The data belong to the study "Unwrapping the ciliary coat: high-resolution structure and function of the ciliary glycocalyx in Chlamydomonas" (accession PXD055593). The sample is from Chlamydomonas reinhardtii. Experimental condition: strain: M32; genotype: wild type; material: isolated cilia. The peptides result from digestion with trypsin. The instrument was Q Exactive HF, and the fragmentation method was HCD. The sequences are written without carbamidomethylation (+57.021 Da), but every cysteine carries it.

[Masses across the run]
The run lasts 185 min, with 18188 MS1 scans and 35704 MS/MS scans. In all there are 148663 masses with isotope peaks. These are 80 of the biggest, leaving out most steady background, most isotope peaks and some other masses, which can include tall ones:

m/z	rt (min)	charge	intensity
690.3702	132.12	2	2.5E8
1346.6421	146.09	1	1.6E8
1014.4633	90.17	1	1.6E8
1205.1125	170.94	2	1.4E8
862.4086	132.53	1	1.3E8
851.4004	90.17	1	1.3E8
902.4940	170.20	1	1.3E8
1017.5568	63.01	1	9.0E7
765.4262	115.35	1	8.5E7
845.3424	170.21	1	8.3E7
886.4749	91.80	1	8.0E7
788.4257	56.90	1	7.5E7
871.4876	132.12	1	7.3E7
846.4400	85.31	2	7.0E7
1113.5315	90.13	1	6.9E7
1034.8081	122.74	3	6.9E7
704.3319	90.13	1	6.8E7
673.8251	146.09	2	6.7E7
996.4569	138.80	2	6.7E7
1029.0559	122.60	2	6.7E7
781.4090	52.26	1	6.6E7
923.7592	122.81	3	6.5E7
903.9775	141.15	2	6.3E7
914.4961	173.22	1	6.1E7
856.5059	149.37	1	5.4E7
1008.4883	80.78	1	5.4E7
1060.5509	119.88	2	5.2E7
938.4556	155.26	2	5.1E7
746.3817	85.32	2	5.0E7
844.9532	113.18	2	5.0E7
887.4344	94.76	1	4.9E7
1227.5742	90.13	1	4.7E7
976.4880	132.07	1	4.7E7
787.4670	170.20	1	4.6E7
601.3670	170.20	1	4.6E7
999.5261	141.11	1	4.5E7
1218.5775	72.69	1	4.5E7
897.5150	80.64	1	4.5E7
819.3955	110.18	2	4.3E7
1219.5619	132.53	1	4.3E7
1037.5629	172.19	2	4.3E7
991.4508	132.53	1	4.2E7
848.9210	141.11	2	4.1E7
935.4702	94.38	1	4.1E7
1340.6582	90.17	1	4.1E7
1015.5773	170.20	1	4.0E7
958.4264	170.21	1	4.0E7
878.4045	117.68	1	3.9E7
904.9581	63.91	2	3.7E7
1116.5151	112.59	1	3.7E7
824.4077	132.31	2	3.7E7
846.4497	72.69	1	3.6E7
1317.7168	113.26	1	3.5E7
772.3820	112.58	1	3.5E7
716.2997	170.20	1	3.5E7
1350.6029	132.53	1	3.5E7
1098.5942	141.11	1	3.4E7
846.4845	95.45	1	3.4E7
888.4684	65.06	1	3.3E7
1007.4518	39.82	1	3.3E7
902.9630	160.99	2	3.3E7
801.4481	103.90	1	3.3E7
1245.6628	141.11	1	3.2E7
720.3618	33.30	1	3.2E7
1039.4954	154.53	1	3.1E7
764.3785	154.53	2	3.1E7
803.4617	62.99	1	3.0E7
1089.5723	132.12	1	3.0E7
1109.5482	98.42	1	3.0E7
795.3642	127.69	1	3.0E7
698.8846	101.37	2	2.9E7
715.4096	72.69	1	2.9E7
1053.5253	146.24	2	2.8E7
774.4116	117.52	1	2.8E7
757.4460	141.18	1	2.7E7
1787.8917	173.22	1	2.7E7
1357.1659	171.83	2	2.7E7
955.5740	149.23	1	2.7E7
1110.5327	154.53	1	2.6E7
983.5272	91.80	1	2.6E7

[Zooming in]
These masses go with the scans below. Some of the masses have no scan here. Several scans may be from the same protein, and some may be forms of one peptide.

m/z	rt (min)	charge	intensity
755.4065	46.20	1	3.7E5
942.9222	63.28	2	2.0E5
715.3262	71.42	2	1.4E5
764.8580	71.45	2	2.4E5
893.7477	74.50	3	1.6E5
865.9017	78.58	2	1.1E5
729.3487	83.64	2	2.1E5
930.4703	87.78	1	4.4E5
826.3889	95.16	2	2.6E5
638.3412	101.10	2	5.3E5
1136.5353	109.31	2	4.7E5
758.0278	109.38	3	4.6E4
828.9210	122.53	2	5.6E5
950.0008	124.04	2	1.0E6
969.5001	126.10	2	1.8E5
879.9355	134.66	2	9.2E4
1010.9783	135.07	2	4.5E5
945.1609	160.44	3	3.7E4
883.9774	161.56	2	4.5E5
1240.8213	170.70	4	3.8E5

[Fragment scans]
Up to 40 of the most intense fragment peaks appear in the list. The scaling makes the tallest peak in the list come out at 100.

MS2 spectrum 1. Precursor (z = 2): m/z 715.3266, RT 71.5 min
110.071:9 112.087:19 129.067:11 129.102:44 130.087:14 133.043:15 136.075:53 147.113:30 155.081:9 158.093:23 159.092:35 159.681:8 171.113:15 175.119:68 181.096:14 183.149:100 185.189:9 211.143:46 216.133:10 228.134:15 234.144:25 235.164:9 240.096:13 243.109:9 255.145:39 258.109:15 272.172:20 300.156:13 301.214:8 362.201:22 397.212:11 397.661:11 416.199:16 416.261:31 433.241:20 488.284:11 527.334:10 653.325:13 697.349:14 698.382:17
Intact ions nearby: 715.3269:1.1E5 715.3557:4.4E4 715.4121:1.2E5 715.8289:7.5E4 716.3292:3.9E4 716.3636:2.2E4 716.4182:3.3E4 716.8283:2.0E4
Assignments: a2 183.15; Imm-Y 136.08; b2 211.14; y1-18 129.10; y1 147.11; y2 234.14; y4 362.20; y5 433.24; Imm-C(cam) 133.04; y1-17 130.09; y7 653.33; y2-18 216.13
Candidate: PLYCNEGYAGASK
Est. probability: 99%
Competing matches: n/a
Protein: Intraflagellar transport protein 121 (CHLRE_11g475000v5, A8JFR3)

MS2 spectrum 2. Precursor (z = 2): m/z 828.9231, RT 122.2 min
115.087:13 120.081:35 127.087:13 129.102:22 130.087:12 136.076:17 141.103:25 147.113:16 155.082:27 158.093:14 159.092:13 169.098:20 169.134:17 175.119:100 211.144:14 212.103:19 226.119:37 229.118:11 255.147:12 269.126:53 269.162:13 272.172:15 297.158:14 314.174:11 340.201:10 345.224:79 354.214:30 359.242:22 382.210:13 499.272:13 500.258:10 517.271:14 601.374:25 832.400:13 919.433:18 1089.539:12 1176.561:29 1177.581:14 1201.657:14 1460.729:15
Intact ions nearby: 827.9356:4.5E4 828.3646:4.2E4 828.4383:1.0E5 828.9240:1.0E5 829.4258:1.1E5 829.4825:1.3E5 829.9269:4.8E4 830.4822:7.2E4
Assignments: y1 175.12; y3 345.22; int(PGGG) 269.13; y11 1176.56; int(PGG) 212.10; y8 919.43; a2 169.13; y15 1460.73; y1-17 158.09; y5 517.27; int(PGGGI) 382.21; y7 832.40; Imm-W 159.09; y10 1089.54
Candidate: VPGGGISGISWEGN[Deamidated]GLR
Est. probability: 98%
Competing matches: n/a
Protein: Intraflagellar transport protein 121 (CHLRE_11g475000v5, A8JFR3)

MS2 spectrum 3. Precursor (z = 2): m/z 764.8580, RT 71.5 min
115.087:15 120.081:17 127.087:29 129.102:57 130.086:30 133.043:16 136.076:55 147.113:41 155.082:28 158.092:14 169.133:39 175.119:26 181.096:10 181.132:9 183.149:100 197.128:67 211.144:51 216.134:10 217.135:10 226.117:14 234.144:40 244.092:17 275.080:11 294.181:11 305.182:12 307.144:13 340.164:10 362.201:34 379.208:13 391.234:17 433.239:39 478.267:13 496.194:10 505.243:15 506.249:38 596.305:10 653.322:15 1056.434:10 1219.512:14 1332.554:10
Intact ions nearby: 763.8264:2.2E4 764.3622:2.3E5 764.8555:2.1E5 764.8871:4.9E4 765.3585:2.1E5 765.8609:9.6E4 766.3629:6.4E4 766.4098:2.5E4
Against scan 1, the neutral mass is about 99.06 Da heavier. The two peak together, so the shorter may have broken off the longer in the ion source. Recurring here: that scan's y1, y2, y4, y5 and y7.
Assignments: int(PL-28) 183.15; b2 197.13; y1-18 129.10; Imm-Y 136.08; int(PL) 211.14; y1 147.11; y2 234.14; a2 169.13; y5 433.24; y4 362.20; y1-17 130.09; int(NE) 244.09; Imm-C(cam) 133.04; y7 653.32; y11 1219.51; y3 305.18; int(CN) 275.08; y6 596.31; y10 1056.43; y2-18 216.13
Candidate: VPLYCNEGYAGASK
Est. probability: 99%
Competing matches: n/a
Protein: Intraflagellar transport protein 121 (CHLRE_11g475000v5, A8JFR3)

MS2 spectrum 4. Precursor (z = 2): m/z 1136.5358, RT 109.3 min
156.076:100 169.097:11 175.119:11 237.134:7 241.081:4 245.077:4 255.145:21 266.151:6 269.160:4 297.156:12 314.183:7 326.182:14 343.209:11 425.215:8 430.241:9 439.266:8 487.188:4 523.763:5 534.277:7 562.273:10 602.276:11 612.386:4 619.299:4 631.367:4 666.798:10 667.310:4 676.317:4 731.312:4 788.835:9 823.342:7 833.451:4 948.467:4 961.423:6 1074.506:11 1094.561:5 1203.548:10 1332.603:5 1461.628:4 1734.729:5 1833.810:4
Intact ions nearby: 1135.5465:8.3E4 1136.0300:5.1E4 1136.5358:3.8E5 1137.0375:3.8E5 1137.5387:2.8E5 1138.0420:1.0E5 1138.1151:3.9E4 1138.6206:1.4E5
Assignments: y1 156.08; y2 255.15; y3 326.18; b3 297.16; b14^2 602.28; b13 1074.51; b2 169.10; b15^2 666.80; b14 1203.55; b5 562.27; b17^2 788.84; b4 425.22; y4 439.27; a5 534.28; y2-18 237.13; b18-18^2 823.34; b12 961.42; b15 1332.60; b19 1734.73; b16 1461.63; b6 619.30; int(ED) 245.08; b20 1833.81; a3 269.16; b7 676.32
Candidate: PAQQHGGGGGGGLEEEDSAVLAVH
Est. probability: 99%
Competing matches: n/a
Protein: Uncharacterized protein (CHLRE_14g611100v5, A0A2K3CX87)

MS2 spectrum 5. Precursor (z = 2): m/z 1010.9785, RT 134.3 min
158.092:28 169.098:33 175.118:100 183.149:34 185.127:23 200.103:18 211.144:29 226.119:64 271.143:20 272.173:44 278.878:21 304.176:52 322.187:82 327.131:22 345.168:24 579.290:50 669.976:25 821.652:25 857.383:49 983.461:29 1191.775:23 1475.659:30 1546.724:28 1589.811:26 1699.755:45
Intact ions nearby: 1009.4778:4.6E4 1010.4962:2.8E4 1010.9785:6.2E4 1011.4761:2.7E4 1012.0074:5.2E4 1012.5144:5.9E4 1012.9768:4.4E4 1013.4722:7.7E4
Assignments: y1 175.12; b3 322.19; int(PQ) 226.12; b3-18 304.18; y4 579.29; y6 857.38; y13 1699.76; int(PL-28) 183.15; int(PL) 211.14; y1-17 158.09; b2 185.13
Candidate: ALHPQPLEYDYDQFER
Est. probability: 90%
Competing matches: n/a
Protein: Uncharacterized protein (CHLRE_14g611100v5, A0A2K3CX87)

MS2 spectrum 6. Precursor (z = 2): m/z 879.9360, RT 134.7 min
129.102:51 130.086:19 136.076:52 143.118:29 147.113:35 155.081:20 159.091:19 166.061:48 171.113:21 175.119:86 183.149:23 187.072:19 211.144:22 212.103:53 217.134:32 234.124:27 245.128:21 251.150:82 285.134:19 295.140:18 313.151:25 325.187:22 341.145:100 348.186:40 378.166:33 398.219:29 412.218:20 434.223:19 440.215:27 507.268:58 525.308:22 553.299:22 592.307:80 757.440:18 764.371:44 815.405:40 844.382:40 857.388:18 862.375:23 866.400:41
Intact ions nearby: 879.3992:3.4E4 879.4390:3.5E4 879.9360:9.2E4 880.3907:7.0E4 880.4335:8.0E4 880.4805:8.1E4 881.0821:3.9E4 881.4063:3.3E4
Assignments: b4 341.15; y6 592.31; b3 212.10; y1-18 129.10; y4 348.19; y1 147.11; b5 440.22; a4 313.15; b6 553.30; b2 155.08; a5 412.22; y1-17 130.09
Candidate: PGGEVLVLGDDDPFSGGK
Est. probability: 90%
Competing matches: n/a
Protein: Uncharacterized protein (CHLRE_05g241900v5, A0A2K3DSJ4)

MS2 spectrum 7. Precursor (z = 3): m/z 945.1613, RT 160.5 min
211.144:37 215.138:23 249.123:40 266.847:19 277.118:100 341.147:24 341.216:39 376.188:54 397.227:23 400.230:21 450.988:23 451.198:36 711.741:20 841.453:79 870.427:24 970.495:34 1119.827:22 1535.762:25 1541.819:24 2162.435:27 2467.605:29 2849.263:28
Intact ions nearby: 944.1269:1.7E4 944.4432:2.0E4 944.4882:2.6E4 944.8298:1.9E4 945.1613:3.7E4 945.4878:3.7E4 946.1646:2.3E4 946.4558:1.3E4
Assignments: none made
Candidate: no reliable match

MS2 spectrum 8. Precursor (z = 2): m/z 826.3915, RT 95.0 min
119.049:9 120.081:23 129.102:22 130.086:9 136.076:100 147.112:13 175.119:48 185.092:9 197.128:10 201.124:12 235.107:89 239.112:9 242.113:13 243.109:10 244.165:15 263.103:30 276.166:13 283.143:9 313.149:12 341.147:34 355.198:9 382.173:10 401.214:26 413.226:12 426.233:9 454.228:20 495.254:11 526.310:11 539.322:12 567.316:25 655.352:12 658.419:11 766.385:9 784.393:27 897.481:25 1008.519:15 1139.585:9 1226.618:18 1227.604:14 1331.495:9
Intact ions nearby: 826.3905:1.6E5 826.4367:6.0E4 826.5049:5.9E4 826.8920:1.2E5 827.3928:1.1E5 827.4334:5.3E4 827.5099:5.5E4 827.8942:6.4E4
Assignments: Imm-Y 136.08; a2 235.11; y1 175.12; b2 263.10; y6 784.39; y7 897.48; Imm-F 120.08; y10 1226.62; y8-17 1008.52; y2 276.17; y5 655.35; y3 413.23; y4 526.31; int(NQ) 243.11; y6-18 766.39; int(HT) 239.11; y9 1139.59
Candidate: DFYSNQIEELHTR
Est. probability: 99%
Competing matches: n/a
Protein: Trichohyalin-plectin-homology domain-containing protein (CHLRE_14g629200v5, A8IUX7)

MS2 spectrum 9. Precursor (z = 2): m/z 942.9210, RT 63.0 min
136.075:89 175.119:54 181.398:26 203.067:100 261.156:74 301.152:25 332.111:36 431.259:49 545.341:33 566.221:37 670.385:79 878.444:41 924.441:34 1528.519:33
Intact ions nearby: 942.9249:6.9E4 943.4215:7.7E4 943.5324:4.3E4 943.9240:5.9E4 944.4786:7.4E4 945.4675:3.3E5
Assignments: b2 203.07; Imm-Y 136.08; y7 670.39; y2 261.16; y4 431.26; b3 332.11
Candidate: SDEYGGGGSYNQPAAGLNK
Est. probability: 90%
Competing matches: n/a
Protein: Uncharacterized protein (CHLRE_05g241900v5, A0A2K3DSJ4)

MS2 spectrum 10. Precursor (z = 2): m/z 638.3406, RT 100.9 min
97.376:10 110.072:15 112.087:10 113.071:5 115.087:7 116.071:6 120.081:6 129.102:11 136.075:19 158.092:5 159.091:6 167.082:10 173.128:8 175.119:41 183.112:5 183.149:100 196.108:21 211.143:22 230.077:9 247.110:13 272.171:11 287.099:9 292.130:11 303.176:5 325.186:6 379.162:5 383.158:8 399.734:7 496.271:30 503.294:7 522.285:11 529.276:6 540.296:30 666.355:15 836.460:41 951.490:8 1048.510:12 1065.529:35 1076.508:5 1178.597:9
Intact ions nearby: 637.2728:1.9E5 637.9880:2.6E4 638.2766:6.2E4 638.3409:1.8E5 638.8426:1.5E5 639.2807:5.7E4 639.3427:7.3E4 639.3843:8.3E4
Assignments: a2 183.15; y1 175.12; y7 836.46; y9 1065.53; b2 211.14; Imm-Y 136.08; y5 666.36; y9-17 1048.51; int(YQ) 292.13; Imm-R-17 112.09; int(ND) 230.08; int(NDG) 287.10; y8 951.49; y4 503.29; b3 325.19; y1-17 158.09; int(YQS) 379.16
Candidate: PLNDGIYQSIR
Est. probability: 99%
Competing matches: n/a
Protein: Trichohyalin-plectin-homology domain-containing protein (CHLRE_14g629200v5, A8IUX7)

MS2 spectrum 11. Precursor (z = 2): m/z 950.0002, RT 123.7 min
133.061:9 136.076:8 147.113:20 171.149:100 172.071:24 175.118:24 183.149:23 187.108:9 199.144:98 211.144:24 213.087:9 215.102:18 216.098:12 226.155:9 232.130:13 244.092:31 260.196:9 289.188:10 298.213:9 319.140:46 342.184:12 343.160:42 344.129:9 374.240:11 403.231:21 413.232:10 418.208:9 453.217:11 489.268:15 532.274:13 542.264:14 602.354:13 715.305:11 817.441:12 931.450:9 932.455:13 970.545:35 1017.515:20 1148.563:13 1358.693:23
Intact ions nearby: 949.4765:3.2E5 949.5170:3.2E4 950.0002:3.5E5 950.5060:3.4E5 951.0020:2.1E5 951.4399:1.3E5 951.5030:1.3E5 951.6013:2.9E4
Assignments: a2 171.15; b2 199.14; int(VDQ) 343.16; int(DQ) 244.09; int(PL) 211.14; int(PL-28) 183.15; y12 1358.69; y1 147.11; y9 1017.52; int(VD) 215.10; y4 489.27; int(PLMAE) 542.26; y5 602.35; y10 1148.56; int(PLM) 342.18; y7 817.44; int(SQ) 216.10; y3 374.24; b4 413.23; int(VD-28) 187.11; y2 260.20; b3 298.21
Candidate: VVVDQPLMAESQIDNLK
Est. probability: 99%
Competing matches: n/a
Protein: Dynein regulatory complex subunit 3 (DRC3, A8IVX2)

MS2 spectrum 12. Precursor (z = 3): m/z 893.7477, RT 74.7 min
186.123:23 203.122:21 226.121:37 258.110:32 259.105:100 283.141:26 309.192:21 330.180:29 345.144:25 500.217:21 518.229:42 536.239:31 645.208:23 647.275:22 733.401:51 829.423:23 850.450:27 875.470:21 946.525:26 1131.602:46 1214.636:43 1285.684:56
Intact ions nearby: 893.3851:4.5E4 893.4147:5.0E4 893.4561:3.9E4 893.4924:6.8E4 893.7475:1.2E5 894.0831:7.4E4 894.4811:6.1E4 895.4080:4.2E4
Assignments: none made
Candidate: none found

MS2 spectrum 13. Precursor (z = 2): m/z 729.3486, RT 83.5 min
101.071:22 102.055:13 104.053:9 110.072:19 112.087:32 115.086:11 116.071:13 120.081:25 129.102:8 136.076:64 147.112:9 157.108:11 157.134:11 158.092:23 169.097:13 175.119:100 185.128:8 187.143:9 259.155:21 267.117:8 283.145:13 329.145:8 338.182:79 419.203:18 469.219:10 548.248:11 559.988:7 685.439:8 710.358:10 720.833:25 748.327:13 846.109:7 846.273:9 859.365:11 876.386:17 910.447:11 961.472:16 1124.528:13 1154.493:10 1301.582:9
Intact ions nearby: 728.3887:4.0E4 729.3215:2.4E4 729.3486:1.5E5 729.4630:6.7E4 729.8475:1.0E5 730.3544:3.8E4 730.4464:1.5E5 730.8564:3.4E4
Assignments: y1 175.12; Imm-Y 136.08; Imm-R-17 112.09; precursor-17^2 720.83; Imm-F 120.08; y1-17 158.09; Imm-Q 101.07; b3 419.20; b7 876.39; b6 748.33; Imm-E 102.06; y7 910.45; y1-18 157.11; b4 548.25; b7-17 859.37; y5 710.36; y3 469.22; y10 1301.58; Imm-M 104.05; int(AEQ) 329.15
Candidate: RFDEAEQLYMR
Est. probability: 99%
Competing matches: n/a
Protein: Intraflagellar transport protein 121 (CHLRE_11g475000v5, A8JFR3)

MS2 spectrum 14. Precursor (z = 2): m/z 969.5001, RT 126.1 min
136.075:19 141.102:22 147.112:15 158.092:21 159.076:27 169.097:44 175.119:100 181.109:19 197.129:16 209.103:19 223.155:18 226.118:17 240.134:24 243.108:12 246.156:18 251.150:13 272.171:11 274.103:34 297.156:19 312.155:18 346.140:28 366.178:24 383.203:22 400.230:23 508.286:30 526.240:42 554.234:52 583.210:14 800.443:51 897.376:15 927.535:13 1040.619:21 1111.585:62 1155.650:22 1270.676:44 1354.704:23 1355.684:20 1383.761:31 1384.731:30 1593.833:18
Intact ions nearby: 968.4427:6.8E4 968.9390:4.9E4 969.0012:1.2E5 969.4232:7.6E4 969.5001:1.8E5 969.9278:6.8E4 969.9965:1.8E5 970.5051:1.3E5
Assignments: y1 175.12; y9 1111.59; y6 800.44; b3 274.10; b2 159.08; int(APA) 240.13; y12 1354.70; y3 400.23; y3-17 383.20; y1-17 158.09; int(PAAG) 297.16; int(PVD) 312.16; y15 1593.83
Candidate: SADAPAAGSVPVDWTLPQR
Est. probability: 90%
Competing matches: n/a
Protein: Trichohyalin-plectin-homology domain-containing protein (CHLRE_14g629200v5, A8IUX7)

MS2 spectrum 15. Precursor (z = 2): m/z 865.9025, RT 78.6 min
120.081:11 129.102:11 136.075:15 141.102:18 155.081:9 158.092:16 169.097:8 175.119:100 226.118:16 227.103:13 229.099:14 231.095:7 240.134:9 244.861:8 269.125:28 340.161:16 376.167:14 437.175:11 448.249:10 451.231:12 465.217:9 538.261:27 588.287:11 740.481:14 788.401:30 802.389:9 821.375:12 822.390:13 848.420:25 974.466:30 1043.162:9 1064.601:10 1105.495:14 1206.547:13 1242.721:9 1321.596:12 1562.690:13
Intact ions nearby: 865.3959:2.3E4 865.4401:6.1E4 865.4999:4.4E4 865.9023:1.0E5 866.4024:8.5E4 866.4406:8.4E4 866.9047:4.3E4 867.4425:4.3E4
Assignments: y1 175.12; y6 788.40; y8 974.47; int(PGGG) 269.13; y4 538.26; a2 141.10; b3 226.12; y1-17 158.09; b5 340.16; y9 1105.50; y15 1562.69; y10 1206.55; y3 451.23; y16-18^2 821.38; Imm-F 120.08; int(PG) 155.08; b2 169.10
Candidate: APGGGANTMGEHLSFER
Est. probability: 99%
Competing matches: n/a
Protein: Intraflagellar transport protein 121 (CHLRE_11g475000v5, A8JFR3)

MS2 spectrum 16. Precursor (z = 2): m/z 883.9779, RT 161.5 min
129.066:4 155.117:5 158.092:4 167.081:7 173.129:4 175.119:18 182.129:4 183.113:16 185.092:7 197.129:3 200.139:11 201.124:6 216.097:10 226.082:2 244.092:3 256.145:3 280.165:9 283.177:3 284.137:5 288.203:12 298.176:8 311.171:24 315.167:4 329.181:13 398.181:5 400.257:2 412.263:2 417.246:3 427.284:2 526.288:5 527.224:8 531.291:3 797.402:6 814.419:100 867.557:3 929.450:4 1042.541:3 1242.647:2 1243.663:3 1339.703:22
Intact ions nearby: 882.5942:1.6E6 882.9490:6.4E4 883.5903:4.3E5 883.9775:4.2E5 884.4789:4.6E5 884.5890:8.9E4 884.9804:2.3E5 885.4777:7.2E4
Assignments: y6 814.42; b3-18 311.17; y11 1339.70; y1 175.12; b2-18 183.11; b3 329.18; y2 288.20; int(SQ) 216.10; int(PSL-18) 280.17; int(PWNE) 527.22; int(PSL) 298.18; int(PS) 185.09; int(PS-18) 167.08; y6-17 797.40; b2 201.12; int(PWN) 398.18; int(PW) 284.14; int(PSLLD) 526.29; a2 173.13; y7 929.45; int(SQV) 315.17; y1-17 158.09; y3 417.25; int(VP) 197.13; y4 531.29; y8 1042.54; int(NE) 244.09; int(PW-28) 256.15; y10 1242.65; int(NE-18) 226.08
Candidate: LSQVPSLLDPWNEIR
Est. probability: 99%
Competing matches: n/a
Protein: Dynein regulatory complex subunit 3 (DRC3, A8IVX2)

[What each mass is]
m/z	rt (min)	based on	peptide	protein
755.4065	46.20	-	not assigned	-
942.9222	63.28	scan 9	SDEYGGGGSYNQPAAGLNK	Uncharacterized protein (A0A2K3DSJ4)
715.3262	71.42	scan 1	PLYCNEGYAGASK	Intraflagellar transport protein 121 (A8JFR3)
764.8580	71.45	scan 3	VPLYCNEGYAGASK	Intraflagellar transport protein 121 (A8JFR3)
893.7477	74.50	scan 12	not assigned	-
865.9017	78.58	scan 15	APGGGANTMGEHLSFER	Intraflagellar transport protein 121 (A8JFR3)
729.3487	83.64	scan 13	RFDEAEQLYMR	Intraflagellar transport protein 121 (A8JFR3)
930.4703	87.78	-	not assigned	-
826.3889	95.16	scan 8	DFYSNQIEELHTR	Trichohyalin-plectin-homology domain-containing protein (A8IUX7)
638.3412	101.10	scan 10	PLNDGIYQSIR	Trichohyalin-plectin-homology domain-containing protein (A8IUX7)
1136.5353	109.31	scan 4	PAQQHGGGGGGGLEEEDSAVLAVH	Uncharacterized protein (A0A2K3CX87)
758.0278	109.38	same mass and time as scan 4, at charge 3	PAQQHGGGGGGGLEEEDSAVLAVH	Uncharacterized protein (A0A2K3CX87)
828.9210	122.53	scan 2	VPGGGISGISWEGN[Deamidated]GLR	Intraflagellar transport protein 121 (A8JFR3)
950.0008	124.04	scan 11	VVVDQPLMAESQIDNLK	DRC3
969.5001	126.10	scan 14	SADAPAAGSVPVDWTLPQR	Trichohyalin-plectin-homology domain-containing protein (A8IUX7)
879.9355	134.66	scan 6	PGGEVLVLGDDDPFSGGK	Uncharacterized protein (A0A2K3DSJ4)
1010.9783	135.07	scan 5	ALHPQPLEYDYDQFER	Uncharacterized protein (A0A2K3CX87)
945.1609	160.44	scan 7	not assigned	-
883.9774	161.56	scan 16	LSQVPSLLDPWNEIR	DRC3
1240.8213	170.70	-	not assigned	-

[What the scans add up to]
- Scans 1, 2, 3, 13 and 15: 5 peptides of Intraflagellar transport protein 121 (CHLRE_11g475000v5, A8JFR3). These scans cover residues 195-208, 305-321, 568-584 and 744-754 of its 1224 residues.
- Scans 4 and 5: 2 peptides of Uncharacterized protein (CHLRE_14g611100v5, A0A2K3CX87). These scans cover residues 385-400 and 456-479 of its 479 residues.
- Scans 6 and 9: 2 peptides of Uncharacterized protein (CHLRE_05g241900v5, A0A2K3DSJ4). These scans cover residues 281-298 and 385-403 of its 453 residues.
- Scans 8, 10 and 14: 3 peptides of Trichohyalin-plectin-homology domain-containing protein (CHLRE_14g629200v5, A8IUX7). These scans cover residues 34-44, 129-147 and 245-257 of its 522 residues.
- Scans 11 and 16: 2 peptides of Dynein regulatory complex subunit 3 (DRC3, A8IVX2). These scans cover residues 263-277 and 337-353 of its 524 residues.